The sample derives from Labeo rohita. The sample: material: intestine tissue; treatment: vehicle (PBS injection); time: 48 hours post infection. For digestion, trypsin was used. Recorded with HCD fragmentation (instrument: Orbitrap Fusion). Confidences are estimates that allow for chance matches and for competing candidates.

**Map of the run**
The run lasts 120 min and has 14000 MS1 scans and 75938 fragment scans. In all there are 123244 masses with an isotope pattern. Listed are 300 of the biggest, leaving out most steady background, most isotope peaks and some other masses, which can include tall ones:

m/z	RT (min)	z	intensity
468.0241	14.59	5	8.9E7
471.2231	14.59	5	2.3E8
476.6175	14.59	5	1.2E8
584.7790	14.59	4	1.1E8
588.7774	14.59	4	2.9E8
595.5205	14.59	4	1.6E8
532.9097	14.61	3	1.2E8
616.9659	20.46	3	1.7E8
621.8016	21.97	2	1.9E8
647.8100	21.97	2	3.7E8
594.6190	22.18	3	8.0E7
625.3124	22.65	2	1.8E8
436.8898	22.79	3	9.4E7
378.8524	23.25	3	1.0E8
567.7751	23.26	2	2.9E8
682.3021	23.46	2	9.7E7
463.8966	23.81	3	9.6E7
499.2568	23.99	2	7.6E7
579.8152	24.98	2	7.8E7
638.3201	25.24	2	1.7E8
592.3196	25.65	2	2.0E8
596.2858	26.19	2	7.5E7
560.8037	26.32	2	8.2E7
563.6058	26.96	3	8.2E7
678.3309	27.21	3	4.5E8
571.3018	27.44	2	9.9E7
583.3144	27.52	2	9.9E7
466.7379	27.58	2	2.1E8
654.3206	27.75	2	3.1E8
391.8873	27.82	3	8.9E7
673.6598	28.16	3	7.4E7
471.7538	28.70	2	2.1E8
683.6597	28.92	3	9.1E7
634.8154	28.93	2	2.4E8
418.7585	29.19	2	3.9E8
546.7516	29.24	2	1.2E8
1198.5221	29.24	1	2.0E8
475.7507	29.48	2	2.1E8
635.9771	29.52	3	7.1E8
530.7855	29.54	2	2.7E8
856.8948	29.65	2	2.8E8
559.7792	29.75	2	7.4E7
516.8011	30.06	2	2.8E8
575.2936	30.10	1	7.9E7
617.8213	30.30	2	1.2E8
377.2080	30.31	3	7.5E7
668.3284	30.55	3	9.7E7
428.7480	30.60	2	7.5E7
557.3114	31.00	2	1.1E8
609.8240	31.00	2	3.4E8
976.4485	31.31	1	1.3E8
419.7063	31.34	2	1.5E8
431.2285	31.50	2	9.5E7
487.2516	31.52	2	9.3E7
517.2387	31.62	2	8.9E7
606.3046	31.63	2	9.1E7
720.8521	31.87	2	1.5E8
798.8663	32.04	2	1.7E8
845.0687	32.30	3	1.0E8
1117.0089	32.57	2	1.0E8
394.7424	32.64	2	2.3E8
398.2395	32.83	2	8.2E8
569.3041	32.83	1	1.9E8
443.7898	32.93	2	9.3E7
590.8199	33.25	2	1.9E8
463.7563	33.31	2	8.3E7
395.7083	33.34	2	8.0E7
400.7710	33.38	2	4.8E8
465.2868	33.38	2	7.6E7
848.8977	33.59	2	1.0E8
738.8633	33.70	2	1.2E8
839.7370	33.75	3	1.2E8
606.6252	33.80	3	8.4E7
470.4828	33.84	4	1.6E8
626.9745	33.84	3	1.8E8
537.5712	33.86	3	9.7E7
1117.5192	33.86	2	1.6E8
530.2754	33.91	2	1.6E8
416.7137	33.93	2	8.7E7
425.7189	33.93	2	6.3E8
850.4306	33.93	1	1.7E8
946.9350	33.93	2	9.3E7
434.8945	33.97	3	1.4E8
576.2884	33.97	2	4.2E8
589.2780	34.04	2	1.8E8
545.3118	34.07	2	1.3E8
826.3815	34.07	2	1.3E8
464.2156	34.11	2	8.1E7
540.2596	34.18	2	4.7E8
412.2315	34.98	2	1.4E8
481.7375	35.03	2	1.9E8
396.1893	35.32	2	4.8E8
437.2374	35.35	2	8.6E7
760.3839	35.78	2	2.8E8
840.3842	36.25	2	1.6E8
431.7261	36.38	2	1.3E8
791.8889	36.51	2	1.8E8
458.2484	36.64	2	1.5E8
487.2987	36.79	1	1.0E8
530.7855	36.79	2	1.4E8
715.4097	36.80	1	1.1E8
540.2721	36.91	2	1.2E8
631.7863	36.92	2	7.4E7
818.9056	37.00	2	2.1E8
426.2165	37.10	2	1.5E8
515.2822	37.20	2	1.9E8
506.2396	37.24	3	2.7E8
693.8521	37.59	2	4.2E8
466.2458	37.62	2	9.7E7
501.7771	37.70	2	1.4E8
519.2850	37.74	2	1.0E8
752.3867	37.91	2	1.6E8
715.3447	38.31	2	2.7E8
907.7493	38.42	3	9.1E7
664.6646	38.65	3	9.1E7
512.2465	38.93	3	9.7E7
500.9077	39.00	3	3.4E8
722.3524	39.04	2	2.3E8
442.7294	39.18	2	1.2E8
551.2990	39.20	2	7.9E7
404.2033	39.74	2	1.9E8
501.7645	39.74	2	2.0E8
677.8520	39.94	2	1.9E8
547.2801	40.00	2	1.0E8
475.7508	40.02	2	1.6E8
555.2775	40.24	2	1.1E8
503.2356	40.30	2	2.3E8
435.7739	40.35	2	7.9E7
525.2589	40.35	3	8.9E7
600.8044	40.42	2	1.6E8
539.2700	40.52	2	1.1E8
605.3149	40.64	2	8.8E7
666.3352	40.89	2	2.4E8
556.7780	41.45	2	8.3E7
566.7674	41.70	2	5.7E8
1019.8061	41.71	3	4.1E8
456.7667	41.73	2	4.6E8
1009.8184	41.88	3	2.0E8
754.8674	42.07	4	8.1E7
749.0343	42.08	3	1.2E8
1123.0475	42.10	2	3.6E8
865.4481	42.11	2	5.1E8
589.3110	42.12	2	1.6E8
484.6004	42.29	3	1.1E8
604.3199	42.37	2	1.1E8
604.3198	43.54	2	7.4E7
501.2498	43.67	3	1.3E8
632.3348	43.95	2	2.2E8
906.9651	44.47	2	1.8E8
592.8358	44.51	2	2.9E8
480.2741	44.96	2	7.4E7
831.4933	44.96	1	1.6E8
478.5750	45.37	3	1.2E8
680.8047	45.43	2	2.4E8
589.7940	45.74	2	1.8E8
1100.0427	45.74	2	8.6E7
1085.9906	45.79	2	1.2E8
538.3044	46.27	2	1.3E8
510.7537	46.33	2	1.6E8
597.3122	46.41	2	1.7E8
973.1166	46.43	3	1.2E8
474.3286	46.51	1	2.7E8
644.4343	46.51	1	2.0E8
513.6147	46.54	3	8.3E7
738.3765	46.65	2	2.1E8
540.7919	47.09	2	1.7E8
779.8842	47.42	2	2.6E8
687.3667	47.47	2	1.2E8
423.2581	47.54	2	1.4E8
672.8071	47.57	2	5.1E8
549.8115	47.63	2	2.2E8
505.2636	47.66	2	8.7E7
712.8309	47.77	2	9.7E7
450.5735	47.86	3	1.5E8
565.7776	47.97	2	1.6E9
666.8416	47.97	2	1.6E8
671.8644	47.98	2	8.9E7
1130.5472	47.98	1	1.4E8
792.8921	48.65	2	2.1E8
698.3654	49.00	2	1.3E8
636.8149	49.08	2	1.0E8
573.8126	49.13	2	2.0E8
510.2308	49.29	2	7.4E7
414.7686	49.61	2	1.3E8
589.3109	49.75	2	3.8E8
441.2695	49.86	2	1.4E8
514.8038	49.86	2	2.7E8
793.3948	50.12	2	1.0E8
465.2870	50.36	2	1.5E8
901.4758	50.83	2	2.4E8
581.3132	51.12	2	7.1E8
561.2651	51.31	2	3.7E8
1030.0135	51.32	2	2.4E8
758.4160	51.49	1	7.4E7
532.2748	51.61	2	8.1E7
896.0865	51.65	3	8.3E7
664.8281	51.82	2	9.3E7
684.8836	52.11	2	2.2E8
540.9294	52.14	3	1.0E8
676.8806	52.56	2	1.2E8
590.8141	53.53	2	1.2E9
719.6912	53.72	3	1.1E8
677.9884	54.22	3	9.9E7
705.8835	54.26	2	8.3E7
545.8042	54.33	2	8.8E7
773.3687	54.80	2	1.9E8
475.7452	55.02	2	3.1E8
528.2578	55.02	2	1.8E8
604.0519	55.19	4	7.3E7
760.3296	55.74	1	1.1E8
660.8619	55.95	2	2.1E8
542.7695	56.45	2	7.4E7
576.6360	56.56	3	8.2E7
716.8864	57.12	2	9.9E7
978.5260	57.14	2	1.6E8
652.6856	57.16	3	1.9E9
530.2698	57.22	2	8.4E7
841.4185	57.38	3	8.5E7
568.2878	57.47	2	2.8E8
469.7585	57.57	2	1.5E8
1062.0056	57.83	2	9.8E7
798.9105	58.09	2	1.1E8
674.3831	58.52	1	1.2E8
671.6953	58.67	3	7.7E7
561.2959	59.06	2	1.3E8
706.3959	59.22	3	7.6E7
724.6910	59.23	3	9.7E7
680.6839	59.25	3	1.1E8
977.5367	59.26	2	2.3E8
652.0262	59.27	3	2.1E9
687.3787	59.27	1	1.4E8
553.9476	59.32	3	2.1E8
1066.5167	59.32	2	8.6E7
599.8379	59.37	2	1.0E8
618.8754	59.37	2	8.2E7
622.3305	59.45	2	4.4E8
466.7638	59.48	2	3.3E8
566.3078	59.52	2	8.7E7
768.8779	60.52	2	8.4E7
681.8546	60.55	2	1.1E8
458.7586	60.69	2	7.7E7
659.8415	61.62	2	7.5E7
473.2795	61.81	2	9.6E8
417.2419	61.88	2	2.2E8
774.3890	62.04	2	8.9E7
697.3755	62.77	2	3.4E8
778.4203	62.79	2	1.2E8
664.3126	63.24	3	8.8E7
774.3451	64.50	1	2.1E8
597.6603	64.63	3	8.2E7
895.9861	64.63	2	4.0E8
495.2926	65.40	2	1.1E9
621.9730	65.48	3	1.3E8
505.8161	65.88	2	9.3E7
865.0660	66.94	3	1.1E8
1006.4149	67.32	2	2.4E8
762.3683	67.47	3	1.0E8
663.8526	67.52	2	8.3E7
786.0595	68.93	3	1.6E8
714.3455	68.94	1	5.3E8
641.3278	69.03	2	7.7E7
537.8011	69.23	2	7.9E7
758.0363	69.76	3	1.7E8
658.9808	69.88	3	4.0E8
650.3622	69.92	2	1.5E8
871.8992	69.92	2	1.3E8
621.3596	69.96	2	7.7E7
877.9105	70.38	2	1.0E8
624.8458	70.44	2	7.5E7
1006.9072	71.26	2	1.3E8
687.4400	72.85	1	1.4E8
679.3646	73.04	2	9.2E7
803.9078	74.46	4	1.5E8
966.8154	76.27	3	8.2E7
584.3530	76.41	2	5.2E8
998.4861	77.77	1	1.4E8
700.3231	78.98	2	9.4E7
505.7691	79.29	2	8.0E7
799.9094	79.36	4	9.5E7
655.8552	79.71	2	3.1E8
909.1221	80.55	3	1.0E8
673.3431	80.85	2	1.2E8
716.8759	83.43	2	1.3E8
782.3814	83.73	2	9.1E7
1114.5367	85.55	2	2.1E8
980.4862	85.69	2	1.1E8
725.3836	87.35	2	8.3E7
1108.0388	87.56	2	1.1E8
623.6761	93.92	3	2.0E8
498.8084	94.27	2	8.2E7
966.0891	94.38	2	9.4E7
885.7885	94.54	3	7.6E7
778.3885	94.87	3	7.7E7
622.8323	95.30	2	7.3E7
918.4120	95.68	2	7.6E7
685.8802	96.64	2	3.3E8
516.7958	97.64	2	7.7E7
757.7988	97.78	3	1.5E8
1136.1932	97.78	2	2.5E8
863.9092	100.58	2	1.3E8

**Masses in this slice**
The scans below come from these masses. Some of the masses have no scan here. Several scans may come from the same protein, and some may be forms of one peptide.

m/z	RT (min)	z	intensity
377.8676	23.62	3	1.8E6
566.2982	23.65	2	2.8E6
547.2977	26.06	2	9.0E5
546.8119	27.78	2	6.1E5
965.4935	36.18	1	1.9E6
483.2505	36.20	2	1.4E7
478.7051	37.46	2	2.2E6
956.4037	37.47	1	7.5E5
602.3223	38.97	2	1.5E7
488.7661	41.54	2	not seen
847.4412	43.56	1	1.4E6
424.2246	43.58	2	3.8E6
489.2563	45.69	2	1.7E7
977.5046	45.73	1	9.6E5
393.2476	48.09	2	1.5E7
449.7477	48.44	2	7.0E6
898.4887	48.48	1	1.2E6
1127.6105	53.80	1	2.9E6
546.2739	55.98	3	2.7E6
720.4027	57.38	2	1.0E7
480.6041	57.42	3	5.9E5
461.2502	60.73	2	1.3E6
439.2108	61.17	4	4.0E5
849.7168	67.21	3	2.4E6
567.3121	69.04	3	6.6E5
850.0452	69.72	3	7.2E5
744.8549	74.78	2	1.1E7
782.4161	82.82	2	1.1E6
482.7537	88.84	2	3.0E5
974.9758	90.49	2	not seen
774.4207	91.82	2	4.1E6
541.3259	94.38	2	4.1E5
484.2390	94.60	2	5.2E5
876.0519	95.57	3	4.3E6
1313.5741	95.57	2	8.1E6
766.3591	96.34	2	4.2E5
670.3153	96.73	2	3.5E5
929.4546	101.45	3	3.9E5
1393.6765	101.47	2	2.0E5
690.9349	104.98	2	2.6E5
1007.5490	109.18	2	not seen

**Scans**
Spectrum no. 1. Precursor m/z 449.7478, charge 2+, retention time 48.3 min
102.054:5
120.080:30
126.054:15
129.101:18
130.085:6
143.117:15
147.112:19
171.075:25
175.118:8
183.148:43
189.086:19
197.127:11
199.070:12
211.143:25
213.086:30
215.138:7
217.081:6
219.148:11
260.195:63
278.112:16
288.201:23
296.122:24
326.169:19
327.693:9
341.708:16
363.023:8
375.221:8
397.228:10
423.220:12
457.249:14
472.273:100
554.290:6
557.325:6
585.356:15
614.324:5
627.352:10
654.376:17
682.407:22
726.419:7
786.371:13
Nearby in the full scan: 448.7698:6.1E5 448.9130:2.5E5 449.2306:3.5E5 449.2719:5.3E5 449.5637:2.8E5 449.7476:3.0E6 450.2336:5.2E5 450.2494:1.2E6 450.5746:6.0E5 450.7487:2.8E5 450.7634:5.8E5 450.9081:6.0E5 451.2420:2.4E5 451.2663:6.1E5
Matched peaks:
y1+ +K 147.112
y2+ +I 260.195
y3+ +D 375.221
y4+ +P 472.273
y5+ +L 585.356
y6+ +P 682.407
y6++ 341.708
b2+ +ES 217.081
y1-H2O+ 129.101
y1-NH3+ 130.085
b2-H2O+ 199.070
b3-H2O+ 296.122
a1+ 102.054
a2+ 189.086
internal PL-CO 183.148
internal PL 211.143
internal PD 213.086
internal LPD 326.169
internal PLPD 423.220
Best hit: ESPLPDIK
Reliability: confident, 99%
Source protein: Cytochrome c oxidase subunit 4 (ROHU_011334, A0A498LTU8)

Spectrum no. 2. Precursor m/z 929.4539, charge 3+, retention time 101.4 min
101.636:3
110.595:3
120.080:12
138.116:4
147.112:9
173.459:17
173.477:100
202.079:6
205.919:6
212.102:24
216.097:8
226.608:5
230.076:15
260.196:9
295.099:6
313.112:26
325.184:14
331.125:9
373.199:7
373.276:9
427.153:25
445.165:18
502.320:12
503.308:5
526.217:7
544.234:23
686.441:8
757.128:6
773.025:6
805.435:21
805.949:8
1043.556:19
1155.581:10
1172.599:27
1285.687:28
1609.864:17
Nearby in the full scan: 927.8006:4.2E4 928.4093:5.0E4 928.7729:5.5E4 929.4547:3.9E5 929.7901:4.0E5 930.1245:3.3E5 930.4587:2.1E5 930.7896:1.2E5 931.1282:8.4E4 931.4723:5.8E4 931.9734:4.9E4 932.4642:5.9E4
Matched peaks:
y1+ +K 147.112
y2+ +L 260.196
y3+ +L 373.276
y4+ +E 502.320
y6+ +AL 686.441
y9+ +NNE 1043.556
y10+ +E 1172.599
y11+ +L 1285.687
y14+ +PNI 1609.864
y14++ 805.435
b2+ +[Carbamyl]-DA 230.076
b3+ +T 331.125
b4+ +N 445.165
b5+ +V 544.234
y10-NH3+ 1155.581
b3-H2O+ 313.112
b4-H2O+ 427.153
b5-H2O+ 526.217
a2+ 202.079
internal PN 212.102
internal TN 216.097
internal PNI 325.184
imm F 120.080
Best hit: [Carbamyl]-DATNVGDEGGFAPNILENNEALELLK
Reliability: fairly confident, 90%
Source protein: Beta-enolase (H4Q32_026773, A0ABQ8KZD5)

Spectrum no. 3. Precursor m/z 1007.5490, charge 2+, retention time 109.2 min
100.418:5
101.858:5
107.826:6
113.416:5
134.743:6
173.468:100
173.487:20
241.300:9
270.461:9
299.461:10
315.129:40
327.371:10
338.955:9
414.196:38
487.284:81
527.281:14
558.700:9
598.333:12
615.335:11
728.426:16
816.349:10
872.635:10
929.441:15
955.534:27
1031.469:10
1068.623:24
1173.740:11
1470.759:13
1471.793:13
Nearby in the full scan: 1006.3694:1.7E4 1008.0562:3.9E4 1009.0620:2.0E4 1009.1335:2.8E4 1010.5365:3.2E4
Matched peaks: none made
Best hit: no peptide assigned

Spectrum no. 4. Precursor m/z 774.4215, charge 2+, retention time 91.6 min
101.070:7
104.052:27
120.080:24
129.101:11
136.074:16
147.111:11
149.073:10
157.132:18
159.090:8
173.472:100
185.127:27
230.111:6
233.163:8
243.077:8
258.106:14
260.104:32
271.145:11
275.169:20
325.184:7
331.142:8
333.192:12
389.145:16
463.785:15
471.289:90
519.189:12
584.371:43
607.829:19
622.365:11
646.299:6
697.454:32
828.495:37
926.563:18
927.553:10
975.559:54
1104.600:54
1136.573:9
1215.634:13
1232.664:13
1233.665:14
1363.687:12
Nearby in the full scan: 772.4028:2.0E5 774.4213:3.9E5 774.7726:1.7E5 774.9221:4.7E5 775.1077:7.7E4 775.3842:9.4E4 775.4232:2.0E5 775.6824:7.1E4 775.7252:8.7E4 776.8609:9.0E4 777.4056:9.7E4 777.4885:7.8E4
Matched peaks:
y1+ +K 147.111
y3+ +GA 275.169
y5+ +PV 471.289
y6+ +L 584.371
y7+ +I 697.454
y8+ +M 828.495
y9+ +F 975.559
y10+ +E 1104.600
y11+ +Q 1232.664
y12+ +M 1363.687
b2+ +LA 185.127
y1-H2O+ 129.101
y11-NH3+ 1215.634
y11-H2O++ 607.829
a2+ 157.132
internal QE-CO 230.111
internal QE 258.106
internal MQ 260.104
internal PVGA 325.184
internal AMQ 331.142
internal MQE 389.145
imm Q 101.070
imm M 104.052
imm F 120.080
y11+ isotope 1233.665
Best hit: LAMQEFMILPVGAK
Reliability: confident, 99%
Source protein: Beta-enolase (H4Q32_026773, A0ABQ8KZD5)

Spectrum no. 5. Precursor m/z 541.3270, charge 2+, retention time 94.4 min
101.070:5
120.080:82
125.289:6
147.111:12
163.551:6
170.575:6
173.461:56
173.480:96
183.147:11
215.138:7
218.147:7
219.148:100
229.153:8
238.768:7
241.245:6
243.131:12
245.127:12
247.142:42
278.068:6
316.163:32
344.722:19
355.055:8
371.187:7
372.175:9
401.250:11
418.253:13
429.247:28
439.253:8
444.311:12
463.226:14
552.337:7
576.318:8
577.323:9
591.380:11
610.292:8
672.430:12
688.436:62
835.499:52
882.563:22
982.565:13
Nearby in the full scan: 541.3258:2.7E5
Matched peaks:
y1+ +K 147.111
y4+ +AII 444.311
y5+ +F 591.380
y6+ +P 688.436
y6++ 344.722
y7+ +F 835.499
y7++ 418.253
y8+ +F 982.565
b2+ +VF 247.142
a2+ 219.148
internal FP 245.127
internal PFA 316.163
internal PFAI 429.247
internal FPFA 463.226
imm F 120.080
Best hit: VFFPFAIIK
Reliability: confident, 99%
Source protein: long-chain-fatty-acid--CoA ligase (ROHU_019877, A0A498N055)

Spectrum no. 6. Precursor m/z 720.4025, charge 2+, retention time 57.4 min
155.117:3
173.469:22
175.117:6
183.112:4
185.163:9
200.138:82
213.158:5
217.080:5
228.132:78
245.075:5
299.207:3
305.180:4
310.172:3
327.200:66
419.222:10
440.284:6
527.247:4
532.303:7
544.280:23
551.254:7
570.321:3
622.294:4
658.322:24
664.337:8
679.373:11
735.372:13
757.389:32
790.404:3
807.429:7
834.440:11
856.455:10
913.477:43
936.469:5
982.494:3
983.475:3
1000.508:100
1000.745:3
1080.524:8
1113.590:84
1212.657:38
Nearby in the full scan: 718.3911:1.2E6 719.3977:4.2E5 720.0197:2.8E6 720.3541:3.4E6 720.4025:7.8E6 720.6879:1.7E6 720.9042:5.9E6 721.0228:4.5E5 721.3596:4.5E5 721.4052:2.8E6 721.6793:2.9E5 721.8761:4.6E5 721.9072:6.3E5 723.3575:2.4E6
Matched peaks:
y1+ +R 175.117
y5+ 544.280
y6+ +N 658.322
y7+ +V 757.389
y8+ +V 856.455
y9+ +G 913.477
y10+ +S 1000.508
y11+ +I 1113.590
y12+ +V 1212.657
b2+ +NI 228.132
b3+ +V 327.200
b4+ +I 440.284
y10-H2O+ 982.494
y10-NH3+ 983.475
b3-NH3+ 310.172
a2+ 200.138
a3+ 299.207
internal IV-CO 185.163
internal IV 213.158
Best hit: NIVISGVVNPSANR
Reliability: confident, 99%
Source protein: Kinase suppressor of Ras 1-like isoform X3 (ROHU_032247, A0A498LQA7)

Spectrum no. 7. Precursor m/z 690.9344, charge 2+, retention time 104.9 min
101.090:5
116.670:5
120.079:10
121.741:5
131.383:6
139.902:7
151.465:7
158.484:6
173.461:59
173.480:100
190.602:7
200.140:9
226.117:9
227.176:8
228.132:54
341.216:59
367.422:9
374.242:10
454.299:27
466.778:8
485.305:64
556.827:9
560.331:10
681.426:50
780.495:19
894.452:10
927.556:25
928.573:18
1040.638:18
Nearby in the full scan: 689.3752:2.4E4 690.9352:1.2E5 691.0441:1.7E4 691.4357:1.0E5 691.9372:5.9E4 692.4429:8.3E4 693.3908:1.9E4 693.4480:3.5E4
Matched peaks:
y8+ 927.556
y9+ +L 1040.638
b2+ +LL 227.176
b3+ +N 341.216
b4+ +L 454.299
Best hit: LLNLLPNITLTR
Reliability: fairly confident, 90%
Source protein: Kinase suppressor of Ras 1-like isoform X3 (ROHU_032247, A0A498LQA7)

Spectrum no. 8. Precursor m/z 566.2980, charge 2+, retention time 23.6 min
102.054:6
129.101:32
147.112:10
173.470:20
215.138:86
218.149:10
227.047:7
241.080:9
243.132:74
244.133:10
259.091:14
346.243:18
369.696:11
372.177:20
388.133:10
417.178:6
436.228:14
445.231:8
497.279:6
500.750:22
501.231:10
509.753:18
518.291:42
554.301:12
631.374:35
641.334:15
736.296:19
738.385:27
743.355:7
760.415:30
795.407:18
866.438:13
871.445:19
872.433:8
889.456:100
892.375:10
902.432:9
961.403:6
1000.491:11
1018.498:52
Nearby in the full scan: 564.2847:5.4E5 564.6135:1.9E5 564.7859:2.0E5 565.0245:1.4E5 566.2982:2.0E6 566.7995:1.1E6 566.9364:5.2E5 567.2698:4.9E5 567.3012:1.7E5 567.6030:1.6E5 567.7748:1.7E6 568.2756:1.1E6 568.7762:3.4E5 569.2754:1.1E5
Matched peaks:
y1+ +K 147.112
y2+ +A 218.149
y3+ +K 346.243
y5+ +GD 518.291
y6+ +L 631.374
y7+ +E 760.415
y8+ +E 889.456
y8++ 445.231
y9+ +E 1018.498
y9++ 509.753
b2+ +IE 243.132
b3+ +E 372.177
y1-H2O+ 129.101
y8-H2O+ 871.445
y8-NH3+ 872.433
y8-H2O++ 436.228
y9-H2O+ 1000.491
y9-H2O++ 500.750
a2+ 215.138
internal EE-H2O 241.080
internal EE 259.091
internal EEE 388.133
imm E 102.054
Best hit: IEEELGDKAK
Reliability: confident, 99%
Source protein: Beta-enolase (H4Q32_026773, A0ABQ8KZD5)

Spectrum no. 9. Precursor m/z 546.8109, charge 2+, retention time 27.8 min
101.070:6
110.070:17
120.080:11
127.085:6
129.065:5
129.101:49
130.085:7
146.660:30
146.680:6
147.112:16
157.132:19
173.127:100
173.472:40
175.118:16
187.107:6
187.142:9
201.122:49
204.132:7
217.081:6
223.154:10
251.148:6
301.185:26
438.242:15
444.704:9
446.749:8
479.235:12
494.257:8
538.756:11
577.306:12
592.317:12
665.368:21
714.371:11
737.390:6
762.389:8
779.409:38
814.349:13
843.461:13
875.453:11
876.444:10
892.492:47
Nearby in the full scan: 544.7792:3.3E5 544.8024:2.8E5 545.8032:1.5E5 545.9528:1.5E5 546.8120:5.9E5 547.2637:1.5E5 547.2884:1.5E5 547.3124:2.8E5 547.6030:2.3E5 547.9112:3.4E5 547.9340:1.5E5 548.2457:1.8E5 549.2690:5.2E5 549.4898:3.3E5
Matched peaks:
y1+ +K 147.112
y2+ +G 204.132
y3+ +P 301.185
y4+ +H 438.242
y7+ +GGL 665.368
y8+ +N 779.409
y9+ +I 892.492
y9++ 446.749
b2+ +TV 201.122
y1-H2O+ 129.101
y1-NH3+ 130.085
y2-NH3+ 187.107
y8-NH3+ 762.389
a2+ 173.127
internal LH-CO 223.154
internal LH 251.148
imm H 110.070
Best hit: TVINGGLHPGK
Reliability: confident, 99%
Source protein: Kinase suppressor of Ras 1-like isoform X3 (ROHU_032247, A0A498LQA7)

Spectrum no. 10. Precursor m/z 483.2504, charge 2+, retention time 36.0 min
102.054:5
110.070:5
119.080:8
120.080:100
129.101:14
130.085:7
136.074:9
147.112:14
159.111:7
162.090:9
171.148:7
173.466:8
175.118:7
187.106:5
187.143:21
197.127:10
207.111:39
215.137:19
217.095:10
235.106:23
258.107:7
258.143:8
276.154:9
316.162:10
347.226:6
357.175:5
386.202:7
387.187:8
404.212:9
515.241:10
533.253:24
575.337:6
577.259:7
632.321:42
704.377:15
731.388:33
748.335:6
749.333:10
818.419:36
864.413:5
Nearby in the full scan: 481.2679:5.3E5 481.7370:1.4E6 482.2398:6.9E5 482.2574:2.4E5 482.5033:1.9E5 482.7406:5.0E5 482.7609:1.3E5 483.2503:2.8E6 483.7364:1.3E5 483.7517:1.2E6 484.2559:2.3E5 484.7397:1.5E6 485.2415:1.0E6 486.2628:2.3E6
Matched peaks:
y1+ +K 147.112
y2+ +E 276.154
y3+ +Q 404.212
y4+ +E 533.253
y5+ +V 632.321
y6+ +V 731.388
y7+ +S 818.419
b2+ +FS 235.106
y1-H2O+ 129.101
y1-NH3+ 130.085
y2-H2O+ 258.143
y3-H2O+ 386.202
y3-NH3+ 387.187
y4-H2O+ 515.241
b2-H2O+ 217.095
b3-H2O+ 316.162
a2+ 207.111
internal SV-CO 159.111
internal SV 187.106
internal EQ 258.107
internal VEQ 357.175
imm E 102.054
imm F 120.080
Best hit: FSVVEQEK
Reliability: confident, 99%
Source protein: Beta-enolase (H4Q32_026773, A0ABQ8KZD5)

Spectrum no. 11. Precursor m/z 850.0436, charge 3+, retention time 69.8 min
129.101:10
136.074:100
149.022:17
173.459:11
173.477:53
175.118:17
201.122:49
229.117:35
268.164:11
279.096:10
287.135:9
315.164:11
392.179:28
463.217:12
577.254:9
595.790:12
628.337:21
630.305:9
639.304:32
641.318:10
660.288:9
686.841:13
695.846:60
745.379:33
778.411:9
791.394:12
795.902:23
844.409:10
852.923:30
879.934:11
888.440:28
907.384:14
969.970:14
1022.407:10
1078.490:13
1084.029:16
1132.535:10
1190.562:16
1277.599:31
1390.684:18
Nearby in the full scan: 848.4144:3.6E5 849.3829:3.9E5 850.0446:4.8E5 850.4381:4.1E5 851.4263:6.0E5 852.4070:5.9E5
Matched peaks:
y1+ +R 175.118
y5+ 577.254
y8+ +GSW 907.384
y9+ +N[Deamidated] 1022.407
y19++ 1078.490
b2+ +YD 279.096
y2-NH3+ 287.135
internal NSL 315.164
imm Y 136.074
Best hit: YDNPVC[Carbamidomethyl]VVHNSLQN[Deamidated]GSWGSEER
Reliability: fairly confident, 90%
Source protein: Kinase suppressor of Ras 1-like isoform X3 (ROHU_032247, A0A498LQA7)

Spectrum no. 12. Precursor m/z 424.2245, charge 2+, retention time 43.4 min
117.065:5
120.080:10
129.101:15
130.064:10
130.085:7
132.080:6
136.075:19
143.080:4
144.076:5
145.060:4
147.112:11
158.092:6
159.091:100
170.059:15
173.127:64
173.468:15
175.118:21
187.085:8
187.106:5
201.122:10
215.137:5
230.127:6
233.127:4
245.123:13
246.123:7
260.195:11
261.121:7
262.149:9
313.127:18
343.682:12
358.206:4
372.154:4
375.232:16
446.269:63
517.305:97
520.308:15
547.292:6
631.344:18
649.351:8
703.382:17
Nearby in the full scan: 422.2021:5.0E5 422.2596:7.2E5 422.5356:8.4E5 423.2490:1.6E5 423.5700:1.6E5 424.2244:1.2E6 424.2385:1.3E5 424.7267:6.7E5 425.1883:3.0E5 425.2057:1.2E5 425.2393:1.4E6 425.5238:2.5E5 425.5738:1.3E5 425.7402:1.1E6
Matched peaks:
y1+ +R 175.118
y2+ +S 262.149
y3+ +L 375.232
y4+ +A 446.269
y5+ +A 517.305
y6+ +W 703.382
b2+ +GS 145.060
y1-NH3+ 158.092
y2-NH3+ 245.123
y3-NH3+ 358.206
y6-NH3++ 343.682
b3-H2O+ 313.127
a2+ 117.065
internal AA 143.080
internal LS-CO 173.127
internal LS 201.122
imm W 159.091
Best hit: GSWAALSR
Reliability: confident, 99%
Source protein: Cytochrome c oxidase subunit 4 (ROHU_011334, A0A498LTU8)

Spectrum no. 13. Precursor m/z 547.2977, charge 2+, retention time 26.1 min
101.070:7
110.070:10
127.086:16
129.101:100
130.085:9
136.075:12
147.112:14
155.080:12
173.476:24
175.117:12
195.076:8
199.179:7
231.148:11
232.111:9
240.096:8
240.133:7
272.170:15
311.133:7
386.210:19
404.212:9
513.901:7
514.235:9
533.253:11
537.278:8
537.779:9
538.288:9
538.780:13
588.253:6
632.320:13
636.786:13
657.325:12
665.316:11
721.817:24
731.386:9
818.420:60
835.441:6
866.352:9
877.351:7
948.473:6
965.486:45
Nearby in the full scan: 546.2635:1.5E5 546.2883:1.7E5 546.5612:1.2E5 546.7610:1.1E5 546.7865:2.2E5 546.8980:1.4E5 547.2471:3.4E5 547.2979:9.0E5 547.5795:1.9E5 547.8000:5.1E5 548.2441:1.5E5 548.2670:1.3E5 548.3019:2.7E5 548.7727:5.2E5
Compared with scan 10, this peptide measures about 128.09 Da heavier. The peaks in common include that scan's y1+, y3+, y4+, y5+, y6+ and y7+.
Matched peaks:
y1+ +K 147.112
y3+ +QE 404.212
y4+ +E 533.253
y5+ +V 632.320
y6+ +V 731.386
y7+ +S 818.420
y8+ +F 965.486
y1-H2O+ 129.101
y1-NH3+ 130.085
parent-H2O++ 538.288
parent-NH3++ 538.780
imm Q 101.070
Best hit: KFSVVEQEK
Reliability: confident, 99%
Source protein: Beta-enolase (H4Q32_026773, A0ABQ8KZD5)

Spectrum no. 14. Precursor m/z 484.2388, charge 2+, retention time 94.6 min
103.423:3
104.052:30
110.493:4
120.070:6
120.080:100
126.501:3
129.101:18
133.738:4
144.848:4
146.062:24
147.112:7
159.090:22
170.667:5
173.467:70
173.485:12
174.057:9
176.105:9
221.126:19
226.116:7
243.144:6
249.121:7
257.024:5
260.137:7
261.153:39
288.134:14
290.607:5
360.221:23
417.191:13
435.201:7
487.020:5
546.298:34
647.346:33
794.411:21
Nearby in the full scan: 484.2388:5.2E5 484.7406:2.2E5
Matched peaks:
y1+ +K 147.112
y2+ +N 261.153
y3+ +V 360.221
y4+ +W 546.298
y5+ +T 647.346
y6+ +F 794.411
b1+ +[Acetyl]-M 174.057
y1-H2O+ 129.101
y2-H2O+ 243.144
a1+ 146.062
internal FT-CO 221.126
internal FT 249.121
internal TW-CO 260.137
internal TW 288.134
internal FTW-H2O 417.191
internal FTW 435.201
imm M 104.052
imm F 120.080
imm W 159.090
Best hit: [Acetyl]-MFTWVNK
Reliability: confident, 99%
Source protein: EH domain-containing protein 4 (H4Q32_011129, A0ABQ8LUU4)

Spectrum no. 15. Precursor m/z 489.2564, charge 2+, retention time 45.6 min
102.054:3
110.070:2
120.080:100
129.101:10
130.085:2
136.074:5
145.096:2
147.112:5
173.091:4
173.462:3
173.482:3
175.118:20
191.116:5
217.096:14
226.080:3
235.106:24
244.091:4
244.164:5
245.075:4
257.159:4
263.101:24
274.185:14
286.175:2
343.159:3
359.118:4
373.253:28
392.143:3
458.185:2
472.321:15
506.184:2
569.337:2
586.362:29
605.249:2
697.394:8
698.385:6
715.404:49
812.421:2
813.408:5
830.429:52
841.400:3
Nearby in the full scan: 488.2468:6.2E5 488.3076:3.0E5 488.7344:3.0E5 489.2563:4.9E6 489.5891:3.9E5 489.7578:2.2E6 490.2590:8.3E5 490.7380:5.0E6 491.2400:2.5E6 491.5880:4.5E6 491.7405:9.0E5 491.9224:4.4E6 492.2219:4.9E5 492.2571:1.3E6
Matched peaks:
y1+ +R 175.118
y2+ +V 274.185
y3+ +V 373.253
y4+ +V 472.321
y5+ +N 586.362
y6+ +E 715.404
y7+ +D 830.429
b2+ +FD 263.101
b3+ +E 392.143
b4+ +N 506.184
b5+ +V 605.249
y2-NH3+ 257.159
y5-NH3+ 569.337
y6-H2O+ 697.394
y7-H2O+ 812.421
y7-NH3+ 813.408
a2+ 235.106
internal EN-H2O 226.080
internal EN 244.091
internal DE 245.075
internal ENV 343.159
internal DEN 359.118
internal DENV 458.185
imm E 102.054
imm F 120.080
Best hit: FDENVVVR
Reliability: confident, 99%
Source protein: Kinase suppressor of Ras 1-like isoform X3 (ROHU_032247, A0A498LQA7)

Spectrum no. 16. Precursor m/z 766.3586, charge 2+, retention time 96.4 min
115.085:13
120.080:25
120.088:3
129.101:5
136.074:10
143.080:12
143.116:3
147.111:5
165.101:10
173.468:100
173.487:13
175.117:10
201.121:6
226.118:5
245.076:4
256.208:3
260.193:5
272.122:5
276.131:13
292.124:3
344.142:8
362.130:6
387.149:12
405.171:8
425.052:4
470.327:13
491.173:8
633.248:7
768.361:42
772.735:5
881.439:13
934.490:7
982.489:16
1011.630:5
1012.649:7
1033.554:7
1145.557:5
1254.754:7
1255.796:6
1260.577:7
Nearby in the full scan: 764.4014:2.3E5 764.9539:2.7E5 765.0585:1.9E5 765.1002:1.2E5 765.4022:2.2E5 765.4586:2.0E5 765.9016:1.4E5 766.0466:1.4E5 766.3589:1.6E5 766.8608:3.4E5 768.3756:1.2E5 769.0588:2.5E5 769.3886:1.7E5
Matched peaks:
y1+ +R 175.117
y6+ 768.361
y7+ +L 881.439
y8+ +T 982.489
y9+ +Y 1145.557
y10+ +D 1260.577
b1+ +[Carbamyl]-V 143.080
b2+ +E 272.122
b3+ +D 387.149
b5-H2O+ 633.248
a1+ 115.085
imm F 120.080
imm Y 136.074
Best hit: [Carbamyl]-VEDYTLPAYFDR
Reliability: fairly confident, 90%
Source protein: Cytochrome c oxidase subunit 4 (ROHU_011334, A0A498LTU8)

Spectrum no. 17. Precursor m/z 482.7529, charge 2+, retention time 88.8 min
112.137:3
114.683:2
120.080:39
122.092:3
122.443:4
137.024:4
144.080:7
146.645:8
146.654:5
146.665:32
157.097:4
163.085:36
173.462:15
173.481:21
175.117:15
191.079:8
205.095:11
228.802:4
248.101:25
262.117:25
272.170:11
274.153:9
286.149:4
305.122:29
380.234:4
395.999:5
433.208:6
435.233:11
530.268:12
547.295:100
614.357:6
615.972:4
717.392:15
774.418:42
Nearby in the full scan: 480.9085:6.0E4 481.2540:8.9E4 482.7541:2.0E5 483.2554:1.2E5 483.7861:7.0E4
Matched peaks:
y1+ +R 175.117
y4+ +PFQ 547.295
y4++ 274.153
y6+ +GL 717.392
y7+ +G 774.418
b1+ +[Carbamyl]-F 191.079
b2+ +G 248.101
b3+ +G 305.122
y2-NH3+ 286.149
y3-NH3+ 433.208
y4-NH3+ 530.268
a1+ 163.085
imm F 120.080
Best hit: [Carbamyl]-FGGLPFQR
Reliability: fairly confident, 90%
Source protein: Kinase suppressor of Ras 1-like isoform X3 (ROHU_032247, A0A498LQA7)

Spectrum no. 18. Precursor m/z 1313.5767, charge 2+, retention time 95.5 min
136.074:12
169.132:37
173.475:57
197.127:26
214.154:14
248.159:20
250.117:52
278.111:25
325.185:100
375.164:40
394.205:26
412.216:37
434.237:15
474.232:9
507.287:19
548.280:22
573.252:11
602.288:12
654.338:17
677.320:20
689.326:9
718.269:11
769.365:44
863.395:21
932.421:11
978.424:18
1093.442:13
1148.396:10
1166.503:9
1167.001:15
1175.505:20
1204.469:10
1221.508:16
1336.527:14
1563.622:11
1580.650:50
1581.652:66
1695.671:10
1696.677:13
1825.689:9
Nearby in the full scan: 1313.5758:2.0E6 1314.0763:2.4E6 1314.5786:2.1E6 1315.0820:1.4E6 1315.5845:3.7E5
Matched peaks:
y2+ +TK 248.159
y3+ +W 434.237
y4+ +N 548.280
y5+ +E 677.320
y6+ +W 863.395
y7+ +D 978.424
y8+ +D 1093.442
y9+ +Q 1221.508
y10+ +D 1336.527
y12+ +PF 1580.650
y13+ +D 1695.671
b2+ +NY 278.111
b3+ +P 375.164
b4+ +V 474.232
b5+ +Q 602.288
b6+ +S 689.326
y9-NH3+ 1204.469
y12-NH3+ 1563.622
y19-NH3++ 1166.503
a2+ 250.117
internal PV-CO 169.132
internal PV 197.127
internal PVQ 325.185
internal PVQS 412.216
internal PVQSIE 654.338
imm Y 136.074
y19-NH3++ isotope 1167.001
y12+ isotope 1581.652
y13+ isotope 1696.677
Best hit: NYPVQSIEDPFDQDDWENWTK
Reliability: confident, 99%
Source protein: Beta-enolase (H4Q32_026773, A0ABQ8KZD5)

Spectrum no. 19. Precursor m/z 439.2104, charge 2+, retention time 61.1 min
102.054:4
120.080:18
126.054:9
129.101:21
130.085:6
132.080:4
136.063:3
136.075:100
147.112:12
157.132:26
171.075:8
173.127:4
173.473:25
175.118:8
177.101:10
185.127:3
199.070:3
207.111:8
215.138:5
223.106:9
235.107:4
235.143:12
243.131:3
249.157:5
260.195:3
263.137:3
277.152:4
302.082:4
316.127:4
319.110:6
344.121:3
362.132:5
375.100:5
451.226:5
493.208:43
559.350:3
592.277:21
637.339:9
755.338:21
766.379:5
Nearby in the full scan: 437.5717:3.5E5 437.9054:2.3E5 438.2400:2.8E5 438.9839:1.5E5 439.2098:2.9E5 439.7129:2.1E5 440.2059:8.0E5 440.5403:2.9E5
Matched peaks: none made
Best hit: not identified

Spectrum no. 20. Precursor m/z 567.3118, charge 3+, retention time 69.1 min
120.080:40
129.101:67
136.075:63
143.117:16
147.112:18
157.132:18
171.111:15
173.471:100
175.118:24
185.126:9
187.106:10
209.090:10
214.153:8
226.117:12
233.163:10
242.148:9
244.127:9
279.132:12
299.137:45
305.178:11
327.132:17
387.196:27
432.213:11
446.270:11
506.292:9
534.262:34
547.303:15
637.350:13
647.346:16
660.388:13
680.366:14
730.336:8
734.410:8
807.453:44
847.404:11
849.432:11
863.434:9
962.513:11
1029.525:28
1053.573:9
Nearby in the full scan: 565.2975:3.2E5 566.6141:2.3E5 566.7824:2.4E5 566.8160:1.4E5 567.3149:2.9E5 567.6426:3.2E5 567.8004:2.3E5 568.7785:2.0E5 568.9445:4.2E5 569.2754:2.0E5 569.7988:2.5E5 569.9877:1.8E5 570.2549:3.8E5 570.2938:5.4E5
Matched peaks:
y1+ +R 175.118
y3+ +PD 387.196
y4+ +F 534.262
y5+ +I 647.346
y9+ 1029.525
b2+ +DK 244.127
b9+ 1053.573
b2-H2O+ 226.117
imm F 120.080
Best hit: DKWLKPDGLIFPDR
Reliability: fairly confident, 90%
Source protein: Protein arginine N-methyltransferase 1 (H4Q32_010087, A0ABQ8MTU4)

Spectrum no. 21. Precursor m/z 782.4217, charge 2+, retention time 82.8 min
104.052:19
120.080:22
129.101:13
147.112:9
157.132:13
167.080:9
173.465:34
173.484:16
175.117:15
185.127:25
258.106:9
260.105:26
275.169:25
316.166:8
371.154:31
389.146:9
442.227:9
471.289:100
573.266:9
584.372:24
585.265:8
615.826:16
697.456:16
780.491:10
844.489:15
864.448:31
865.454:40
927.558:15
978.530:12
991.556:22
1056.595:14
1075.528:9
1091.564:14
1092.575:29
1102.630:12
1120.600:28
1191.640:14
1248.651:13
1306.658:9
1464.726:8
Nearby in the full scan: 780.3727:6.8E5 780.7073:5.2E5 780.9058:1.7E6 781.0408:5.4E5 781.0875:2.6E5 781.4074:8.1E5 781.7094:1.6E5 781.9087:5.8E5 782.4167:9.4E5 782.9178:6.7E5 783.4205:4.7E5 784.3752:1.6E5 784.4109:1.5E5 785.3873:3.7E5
Compared with scan 4, this peptide measures about 16.00 Da heavier. Recurring here: that scan's b2+, y1+, y3+, y5+, y6+ and y7+. Shifted by that mass: that scan's y8+ to 844.489, y9+ to 991.556, y10+ to 1120.600, y11+ to 1248.651.
Matched peaks:
y1+ +K 147.112
y3+ +GA 275.169
y5+ +PV 471.289
y6+ +L 584.372
y7+ +I 697.456
y8+ +M[Oxidation] 844.489
y9+ +F 991.556
y10+ +E 1120.600
y11+ +Q 1248.651
b2+ +LA 185.127
b3+ +M 316.166
b5+ +QE 573.266
y1-H2O+ 129.101
y8-CH4SO+ 780.491
y9-CH4SO+ 927.558
y10-CH4SO+ 1056.595
y11-H2O++ 615.826
b9-H2O+ 1075.528
a2+ 157.132
internal QE 258.106
internal MQ 260.105
internal MQE 389.146
imm M 104.052
imm F 120.080
Best hit: LAMQEFM[Oxidation]ILPVGAK
Reliability: confident, 99%
Source protein: Beta-enolase (H4Q32_026773, A0ABQ8KZD5)

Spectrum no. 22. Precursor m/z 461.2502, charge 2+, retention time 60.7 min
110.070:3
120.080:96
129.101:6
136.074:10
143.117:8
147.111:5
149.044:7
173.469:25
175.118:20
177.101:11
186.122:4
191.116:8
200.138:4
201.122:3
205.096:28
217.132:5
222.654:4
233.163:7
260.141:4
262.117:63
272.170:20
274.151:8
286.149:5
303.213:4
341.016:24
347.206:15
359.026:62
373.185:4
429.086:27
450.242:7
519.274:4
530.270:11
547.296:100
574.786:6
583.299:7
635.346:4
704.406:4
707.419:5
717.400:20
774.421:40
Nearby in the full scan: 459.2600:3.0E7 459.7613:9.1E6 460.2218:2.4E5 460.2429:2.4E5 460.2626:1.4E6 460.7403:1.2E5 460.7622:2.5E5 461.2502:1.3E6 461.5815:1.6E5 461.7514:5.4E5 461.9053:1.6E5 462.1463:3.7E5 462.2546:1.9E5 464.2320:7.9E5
Against scan 17, the neutral mass is about 43.01 Da lighter. Recurring here: scan 17's y1+, y4+, y4++, y6+ and y7+. Moved by the same mass: scan 17's b2+ to 205.096, b3+ to 262.117.
Matched peaks:
y1+ +R 175.118
y3+ +FQ 450.242
y4+ +P 547.296
y4++ 274.151
y6+ +GL 717.400
y7+ +G 774.421
b2+ +FG 205.096
b3+ +G 262.117
y2-NH3+ 286.149
y4-NH3+ 530.270
a2+ 177.101
internal PFQ 373.185
imm F 120.080
Best hit: FGGLPFQR
Reliability: confident, 99%
Source protein: Kinase suppressor of Ras 1-like isoform X3 (ROHU_032247, A0A498LQA7)

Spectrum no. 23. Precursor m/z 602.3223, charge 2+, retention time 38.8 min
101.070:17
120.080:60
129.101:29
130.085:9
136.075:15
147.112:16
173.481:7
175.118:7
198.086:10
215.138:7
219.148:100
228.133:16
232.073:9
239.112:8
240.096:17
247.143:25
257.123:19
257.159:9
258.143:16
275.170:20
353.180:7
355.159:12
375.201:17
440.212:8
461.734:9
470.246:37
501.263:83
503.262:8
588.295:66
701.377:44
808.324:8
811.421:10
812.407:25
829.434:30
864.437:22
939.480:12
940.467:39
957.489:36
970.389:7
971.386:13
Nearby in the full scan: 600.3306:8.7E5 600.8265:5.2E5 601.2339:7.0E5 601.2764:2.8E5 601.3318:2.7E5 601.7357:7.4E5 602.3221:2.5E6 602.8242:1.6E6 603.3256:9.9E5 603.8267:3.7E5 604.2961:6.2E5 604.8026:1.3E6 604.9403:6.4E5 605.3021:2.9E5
Matched peaks:
y1+ +K 147.112
y2+ +Q 275.170
y4+ +PE 501.263
y5+ +S 588.295
y6+ +L 701.377
y7+ +Q 829.434
y8+ +Q 957.489
b2+ +FV 247.143
b3+ +Q 375.201
b4+ +Q 503.262
y1-H2O+ 129.101
y1-NH3+ 130.085
y2-H2O+ 257.159
y2-NH3+ 258.143
y7-H2O+ 811.421
y7-NH3+ 812.407
y8-H2O+ 939.480
y8-NH3+ 940.467
y8-H2O++ 470.246
a2+ 219.148
internal VQ 228.133
internal QQ 257.123
internal PEQ 355.159
imm Q 101.070
imm F 120.080
Best hit: FVQQLSPEQK
Reliability: confident, 99%
Source protein: Cytochrome c oxidase subunit 4 (ROHU_011334, A0A498LTU8)

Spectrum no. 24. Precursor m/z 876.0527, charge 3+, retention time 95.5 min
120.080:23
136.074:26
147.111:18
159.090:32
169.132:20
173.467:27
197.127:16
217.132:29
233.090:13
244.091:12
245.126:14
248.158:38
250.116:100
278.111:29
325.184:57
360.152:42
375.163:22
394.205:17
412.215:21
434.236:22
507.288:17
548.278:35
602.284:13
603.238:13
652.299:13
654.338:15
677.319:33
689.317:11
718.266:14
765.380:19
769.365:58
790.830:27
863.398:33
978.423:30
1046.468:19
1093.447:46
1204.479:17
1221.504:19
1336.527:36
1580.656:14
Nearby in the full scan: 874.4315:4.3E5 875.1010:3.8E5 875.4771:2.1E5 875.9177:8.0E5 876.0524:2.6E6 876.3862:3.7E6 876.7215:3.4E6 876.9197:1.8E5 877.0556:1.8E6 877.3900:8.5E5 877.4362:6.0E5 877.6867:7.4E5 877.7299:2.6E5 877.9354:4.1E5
The same neutral mass as scan 18, in a different charge state and at about the same time. Shared peaks include that scan's y4+, y5+, y6+, y7+, y8+, y9+, y10+ and y12+.
Matched peaks:
y1+ +K 147.111
y2+ +T 248.158
y3+ +W 434.236
y4+ +N 548.278
y5+ +E 677.319
y6+ +W 863.398
y7+ +D 978.423
y8+ +D 1093.447
y9+ +Q 1221.504
y10+ +D 1336.527
y12+ +PF 1580.656
y12++ 790.830
b2+ +NY 278.111
b3+ +P 375.163
b5+ +VQ 602.284
b6+ +S 689.317
b9+ +IED 1046.468
y9-NH3+ 1204.479
a2+ 250.116
internal PV-CO 169.132
internal PV 197.127
internal PF-CO 217.132
internal DQ 244.091
internal PF 245.126
internal PVQ 325.184
internal DPF 360.152
internal PVQS 412.215
internal PFDQD 603.238
internal PVQSIE 654.338
internal PFDQDD 718.266
imm F 120.080
imm Y 136.074
imm W 159.090
Best hit: NYPVQSIEDPFDQDDWENWTK
Reliability: confident, 99%
Source protein: Beta-enolase (H4Q32_026773, A0ABQ8KZD5)

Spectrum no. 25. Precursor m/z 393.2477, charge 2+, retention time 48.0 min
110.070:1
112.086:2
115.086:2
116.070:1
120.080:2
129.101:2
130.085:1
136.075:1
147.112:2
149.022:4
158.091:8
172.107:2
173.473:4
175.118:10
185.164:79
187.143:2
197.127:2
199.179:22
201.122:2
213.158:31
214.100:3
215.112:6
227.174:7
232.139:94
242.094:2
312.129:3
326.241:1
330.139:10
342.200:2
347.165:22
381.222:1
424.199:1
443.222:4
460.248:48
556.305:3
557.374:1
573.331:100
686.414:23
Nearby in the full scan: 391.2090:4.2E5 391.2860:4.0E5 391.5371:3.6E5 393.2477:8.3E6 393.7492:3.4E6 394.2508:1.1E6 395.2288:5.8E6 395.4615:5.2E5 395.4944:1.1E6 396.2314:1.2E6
Matched peaks:
y1+ +R 175.118
y2+ +G 232.139
y3+ +D 347.165
y4+ +I 460.248
y5+ +I 573.331
y6+ +L 686.414
b2+ +VL 213.158
b3+ +I 326.241
y1-NH3+ 158.091
y2-NH3+ 215.112
y3-NH3+ 330.139
y4-NH3+ 443.222
y5-NH3+ 556.305
a2+ 185.164
internal LI-CO 199.179
internal LI 227.174
internal IID 342.200
imm R-NH3 112.086
Best hit: VLIIDGR
Reliability: confident, 99%
Source protein: Large ribosomal subunit protein uL13 (ROHU_018143, A0A498NBD8)

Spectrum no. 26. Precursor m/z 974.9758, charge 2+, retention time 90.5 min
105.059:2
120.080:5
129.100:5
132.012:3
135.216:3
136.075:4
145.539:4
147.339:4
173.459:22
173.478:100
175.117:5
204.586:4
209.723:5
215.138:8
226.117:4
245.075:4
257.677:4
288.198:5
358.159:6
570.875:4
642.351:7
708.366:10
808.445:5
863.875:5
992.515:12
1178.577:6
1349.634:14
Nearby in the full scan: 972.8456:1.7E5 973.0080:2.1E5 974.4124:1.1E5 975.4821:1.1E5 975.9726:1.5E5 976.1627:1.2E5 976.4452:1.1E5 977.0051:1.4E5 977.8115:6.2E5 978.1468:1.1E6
Matched peaks:
y1+ +R 175.117
y2+ +I 288.198
y5+ +YQE 708.366
y8+ +NAV 992.515
y9+ +W 1178.577
y11+ +GN 1349.634
b3+ +EID 358.159
a2+ 215.138
imm Y 136.075
Best hit: EIDELGNWNAVYQEIR
Reliability: fairly confident, 90%
Source protein: Tyrosine-protein phosphatase non-receptor type (H4Q32_007243, A0ABQ8MGB1)

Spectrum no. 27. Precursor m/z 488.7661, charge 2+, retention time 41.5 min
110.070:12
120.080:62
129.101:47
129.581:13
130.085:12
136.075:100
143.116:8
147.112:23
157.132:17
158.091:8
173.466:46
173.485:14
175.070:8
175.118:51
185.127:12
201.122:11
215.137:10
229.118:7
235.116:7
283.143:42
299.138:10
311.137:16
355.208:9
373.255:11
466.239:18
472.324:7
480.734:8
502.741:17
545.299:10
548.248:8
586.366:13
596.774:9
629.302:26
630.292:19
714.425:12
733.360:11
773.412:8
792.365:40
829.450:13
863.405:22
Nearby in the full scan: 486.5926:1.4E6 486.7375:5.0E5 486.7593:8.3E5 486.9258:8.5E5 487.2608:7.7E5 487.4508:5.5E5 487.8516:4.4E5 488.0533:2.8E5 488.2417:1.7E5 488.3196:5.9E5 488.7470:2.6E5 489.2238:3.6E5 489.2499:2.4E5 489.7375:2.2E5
Matched peaks:
y1+ +R 175.118
y3+ +VV 373.255
y4+ +V 472.324
y5+ +N 586.366
y6+ +Q 714.425
y7+ +D 829.450
y1-NH3+ 158.091
imm F 120.080
Best hit: FDQNVVVR
Reliability: confident, 99%
Source protein: a variant or close relative of Kinase suppressor of Ras 1-like isoform X3 (ROHU_032247, A0A498LQA7)

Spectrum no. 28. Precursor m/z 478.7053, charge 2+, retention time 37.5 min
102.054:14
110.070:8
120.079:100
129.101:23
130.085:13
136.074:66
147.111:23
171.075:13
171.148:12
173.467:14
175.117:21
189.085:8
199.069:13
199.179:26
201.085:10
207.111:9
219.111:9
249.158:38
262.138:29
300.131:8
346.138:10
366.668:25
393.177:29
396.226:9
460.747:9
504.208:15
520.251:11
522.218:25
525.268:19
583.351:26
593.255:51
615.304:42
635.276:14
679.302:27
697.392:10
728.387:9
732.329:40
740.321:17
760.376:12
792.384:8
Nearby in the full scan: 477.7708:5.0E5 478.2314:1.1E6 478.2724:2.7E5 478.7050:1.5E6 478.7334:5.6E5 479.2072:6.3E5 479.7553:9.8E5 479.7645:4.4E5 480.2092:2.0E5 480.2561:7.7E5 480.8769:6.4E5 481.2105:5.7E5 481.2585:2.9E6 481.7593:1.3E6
Matched peaks:
y1+ +K 147.111
y2+ +D 262.138
y3+ +M 393.177
y4+ +E 522.218
y5+ +A 593.255
y6+ +F 740.321
y1-H2O+ 129.101
y1-NH3+ 130.085
y4-H2O+ 504.208
b2-H2O+ 199.069
b3-H2O+ 346.138
a1+ 102.054
a2+ 189.085
internal AE 201.085
internal FA 219.111
imm F 120.079
Best hit: ESFAEMDK
Reliability: confident, 99%
Source protein: Cytochrome c oxidase subunit 4 (ROHU_011334, A0A498LTU8)

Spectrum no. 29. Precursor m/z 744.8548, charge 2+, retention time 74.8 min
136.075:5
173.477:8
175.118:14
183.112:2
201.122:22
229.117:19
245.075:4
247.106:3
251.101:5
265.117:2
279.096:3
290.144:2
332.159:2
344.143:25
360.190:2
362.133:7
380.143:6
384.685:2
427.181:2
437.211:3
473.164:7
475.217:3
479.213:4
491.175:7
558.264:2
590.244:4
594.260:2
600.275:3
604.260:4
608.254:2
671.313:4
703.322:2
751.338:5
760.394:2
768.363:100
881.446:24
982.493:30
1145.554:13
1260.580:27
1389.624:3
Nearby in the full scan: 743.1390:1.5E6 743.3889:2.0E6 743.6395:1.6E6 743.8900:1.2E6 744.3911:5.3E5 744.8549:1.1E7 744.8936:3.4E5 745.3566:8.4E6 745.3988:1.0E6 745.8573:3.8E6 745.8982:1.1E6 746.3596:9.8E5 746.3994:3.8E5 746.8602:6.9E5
Compared with scan 16, the neutral mass is about 43.01 Da lighter. The peaks in common include scan 16's y1+, y6+, y7+, y8+, y9+ and y10+. Shifted by that mass: scan 16's b2+ to 229.117, b3+ to 344.143.
Matched peaks:
y1+ +R 175.118
y2+ +D 290.144
y3+ +F 437.211
y4+ +Y 600.275
y5+ +A 671.313
y6+ +P 768.363
y6++ 384.685
y7+ +L 881.446
y8+ +T 982.493
y9+ +Y 1145.554
y10+ +D 1260.580
y11+ +E 1389.624
b2+ +VE 229.117
b3+ +D 344.143
b5+ +YT 608.254
y6-NH3+ 751.338
b5-H2O+ 590.244
b6-H2O+ 703.322
a2+ 201.122
internal ED 245.075
internal YT-H2O 247.106
internal DY-CO 251.101
internal YT 265.117
internal DY 279.096
internal PAY 332.159
internal DYT-H2O 362.133
internal DYT 380.143
imm Y 136.075
Best hit: VEDYTLPAYFDR
Reliability: confident, 99%
Source protein: Cytochrome c oxidase subunit 4 (ROHU_011334, A0A498LTU8)

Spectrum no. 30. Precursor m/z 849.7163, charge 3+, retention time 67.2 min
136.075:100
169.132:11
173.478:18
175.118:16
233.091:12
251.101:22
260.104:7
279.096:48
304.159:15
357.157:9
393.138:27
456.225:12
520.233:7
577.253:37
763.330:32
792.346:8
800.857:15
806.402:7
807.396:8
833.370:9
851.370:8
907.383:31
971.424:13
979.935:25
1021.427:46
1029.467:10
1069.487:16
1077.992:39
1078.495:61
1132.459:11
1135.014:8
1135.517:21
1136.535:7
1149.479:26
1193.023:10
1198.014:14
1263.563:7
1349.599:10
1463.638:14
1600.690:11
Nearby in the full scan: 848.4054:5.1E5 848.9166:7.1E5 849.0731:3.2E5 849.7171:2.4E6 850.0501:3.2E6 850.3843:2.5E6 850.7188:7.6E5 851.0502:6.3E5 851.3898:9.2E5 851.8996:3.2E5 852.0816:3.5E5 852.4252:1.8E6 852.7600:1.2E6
Relative to scan 11, this peptide measures about 0.98 Da lighter. The peaks in common include scan 11's b2+, y1+, y5+ and y8+. Moved by the same mass, divided by the ion's charge: that scan's y9+ to 1021.427, y19++ to 1077.992.
Matched peaks:
y1+ +R 175.118
y2+ +E 304.159
y4+ +SE 520.233
y5+ +G 577.253
y6+ +W 763.330
y8+ +GS 907.383
y9+ +N 1021.427
y10+ +Q 1149.479
y12+ +SL 1349.599
y13+ +N 1463.638
y14+ +H 1600.690
y14++ 800.857
y17++ +C[Carbamidomethyl]VV 979.935
y18++ +V 1029.467
y19++ +P 1077.992
y20++ +N 1135.014
b2+ +YD 279.096
b3+ +N 393.138
y10-NH3+ 1132.459
y14-NH3++ 792.346
y17-NH3++ 971.424
y19-NH3++ 1069.487
a2+ 251.101
internal VC[Carbamidomethyl] 260.104
internal PVC[Carbamidomethyl] 357.157
internal PVC[Carbamidomethyl]V 456.225
imm Y 136.075
y19++ isotope 1078.495
Best hit: YDNPVC[Carbamidomethyl]VVHNSLQNGSWGSEER
Reliability: confident, 99%
Source protein: Kinase suppressor of Ras 1-like isoform X3 (ROHU_032247, A0A498LQA7)

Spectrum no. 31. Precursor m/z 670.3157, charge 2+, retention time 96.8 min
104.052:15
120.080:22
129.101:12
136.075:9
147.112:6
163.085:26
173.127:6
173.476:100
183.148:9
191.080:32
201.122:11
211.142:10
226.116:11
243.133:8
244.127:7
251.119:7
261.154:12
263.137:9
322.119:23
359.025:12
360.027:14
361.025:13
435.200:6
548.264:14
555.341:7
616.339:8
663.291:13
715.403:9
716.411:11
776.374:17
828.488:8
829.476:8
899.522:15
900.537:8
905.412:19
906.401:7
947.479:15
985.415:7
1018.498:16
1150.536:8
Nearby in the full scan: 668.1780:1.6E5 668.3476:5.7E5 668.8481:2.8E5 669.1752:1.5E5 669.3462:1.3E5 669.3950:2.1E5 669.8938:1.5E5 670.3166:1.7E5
Matched peaks:
y1+ +K 147.112
y2+ +N 261.154
y5+ +GTE 548.264
y6+ +D 663.291
y7+ +L 776.374
y8+ +E 905.412
y9+ +L 1018.498
b1+ +[Carbamyl]-F 191.080
b2+ +M 322.119
b3+ +L 435.200
y1-H2O+ 129.101
y2-NH3+ 244.127
a1+ 163.085
internal LE 243.133
imm M 104.052
imm F 120.080
Best hit: [Carbamyl]-FMLELDGTENK
Reliability: fairly confident, 85%
Source protein: Beta-enolase (H4Q32_026773, A0ABQ8KZD5)

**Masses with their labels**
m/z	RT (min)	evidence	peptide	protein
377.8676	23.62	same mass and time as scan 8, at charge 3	IEEELGDKAK	Beta-enolase (A0ABQ8KZD5)
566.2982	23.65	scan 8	IEEELGDKAK	Beta-enolase (A0ABQ8KZD5)
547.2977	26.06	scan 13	KFSVVEQEK	Beta-enolase (A0ABQ8KZD5)
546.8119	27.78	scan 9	TVINGGLHPGK	Kinase suppressor of Ras 1-like isoform X3 (A0A498LQA7)
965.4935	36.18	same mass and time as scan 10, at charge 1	FSVVEQEK	Beta-enolase (A0ABQ8KZD5)
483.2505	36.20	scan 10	FSVVEQEK	Beta-enolase (A0ABQ8KZD5)
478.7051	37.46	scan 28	ESFAEMDK	Cytochrome c oxidase subunit 4 (A0A498LTU8)
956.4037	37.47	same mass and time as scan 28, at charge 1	ESFAEMDK	Cytochrome c oxidase subunit 4 (A0A498LTU8)
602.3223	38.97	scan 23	FVQQLSPEQK	Cytochrome c oxidase subunit 4 (A0A498LTU8)
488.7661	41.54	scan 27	FDQNVVVR	a variant or close relative of Kinase suppressor of Ras 1-like isoform X3 (A0A498LQA7)
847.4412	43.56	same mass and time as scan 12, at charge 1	GSWAALSR	Cytochrome c oxidase subunit 4 (A0A498LTU8)
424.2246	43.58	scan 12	GSWAALSR	Cytochrome c oxidase subunit 4 (A0A498LTU8)
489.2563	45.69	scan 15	FDENVVVR	Kinase suppressor of Ras 1-like isoform X3 (A0A498LQA7)
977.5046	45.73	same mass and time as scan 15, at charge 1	FDENVVVR	Kinase suppressor of Ras 1-like isoform X3 (A0A498LQA7)
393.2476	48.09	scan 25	VLIIDGR	Large ribosomal subunit protein uL13 (A0A498NBD8)
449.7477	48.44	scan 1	ESPLPDIK	Cytochrome c oxidase subunit 4 (A0A498LTU8)
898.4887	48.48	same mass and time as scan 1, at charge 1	ESPLPDIK	Cytochrome c oxidase subunit 4 (A0A498LTU8)
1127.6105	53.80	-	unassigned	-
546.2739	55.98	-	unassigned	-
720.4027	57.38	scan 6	NIVISGVVNPSANR	Kinase suppressor of Ras 1-like isoform X3 (A0A498LQA7)
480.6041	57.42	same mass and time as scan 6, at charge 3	NIVISGVVNPSANR	Kinase suppressor of Ras 1-like isoform X3 (A0A498LQA7)
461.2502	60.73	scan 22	FGGLPFQR	Kinase suppressor of Ras 1-like isoform X3 (A0A498LQA7)
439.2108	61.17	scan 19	unassigned	-
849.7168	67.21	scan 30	YDNPVC[Carbamidomethyl]VVHNSLQNGSWGSEER	Kinase suppressor of Ras 1-like isoform X3 (A0A498LQA7)
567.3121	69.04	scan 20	DKWLKPDGLIFPDR	Protein arginine N-methyltransferase 1 (A0ABQ8MTU4)
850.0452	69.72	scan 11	YDNPVC[Carbamidomethyl]VVHNSLQN[Deamidated]GSWGSEER	Kinase suppressor of Ras 1-like isoform X3 (A0A498LQA7)
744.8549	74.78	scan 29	VEDYTLPAYFDR	Cytochrome c oxidase subunit 4 (A0A498LTU8)
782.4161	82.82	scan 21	LAMQEFM[Oxidation]ILPVGAK	Beta-enolase (A0ABQ8KZD5)
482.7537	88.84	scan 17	[Carbamyl]-FGGLPFQR	Kinase suppressor of Ras 1-like isoform X3 (A0A498LQA7)
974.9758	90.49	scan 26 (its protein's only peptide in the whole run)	EIDELGNWNAVYQEIR	Tyrosine-protein phosphatase non-receptor type (A0ABQ8MGB1) (rests on one peptide)
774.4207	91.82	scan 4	LAMQEFMILPVGAK	Beta-enolase (A0ABQ8KZD5)
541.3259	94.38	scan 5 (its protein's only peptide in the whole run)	VFFPFAIIK	long-chain-fatty-acid--CoA ligase (A0A498N055) (rests on one peptide)
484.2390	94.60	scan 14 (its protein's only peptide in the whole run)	[Acetyl]-MFTWVNK	EH domain-containing protein 4 (A0ABQ8LUU4) (rests on one peptide)
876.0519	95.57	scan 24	NYPVQSIEDPFDQDDWENWTK	Beta-enolase (A0ABQ8KZD5)
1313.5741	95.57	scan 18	NYPVQSIEDPFDQDDWENWTK	Beta-enolase (A0ABQ8KZD5)
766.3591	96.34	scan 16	[Carbamyl]-VEDYTLPAYFDR	Cytochrome c oxidase subunit 4 (A0A498LTU8)
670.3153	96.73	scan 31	[Carbamyl]-FMLELDGTENK	Beta-enolase (A0ABQ8KZD5)
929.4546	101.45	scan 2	[Carbamyl]-DATNVGDEGGFAPNILENNEALELLK	Beta-enolase (A0ABQ8KZD5)
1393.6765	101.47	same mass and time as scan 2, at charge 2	[Carbamyl]-DATNVGDEGGFAPNILENNEALELLK	Beta-enolase (A0ABQ8KZD5)
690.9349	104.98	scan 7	LLNLLPNITLTR	Kinase suppressor of Ras 1-like isoform X3 (A0A498LQA7)
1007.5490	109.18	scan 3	unassigned	-

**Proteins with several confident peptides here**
- Scans 1, 12, 16, 23, 28 and 29: 5 peptides of Cytochrome c oxidase subunit 4 (ROHU_011334, A0A498LTU8). These scans cover residues 30-41, 43-60, 68-75 and 88-95 of its 169 residues.
- Scans 2, 4, 8, 10, 13, 18, 21, 24 and 31: 7 peptides of Beta-enolase (H4Q32_026773, A0ABQ8KZD5). These scans cover residues 81-89, 93-103, 163-176, 203-228, 286-306 and 413-422 of its 433 residues.
- Scans 6, 7, 9, 11, 15, 17, 22, 27 and 30: 7 peptides of Kinase suppressor of Ras 1-like isoform X3 (ROHU_032247, A0A498LQA7) or of its close relatives.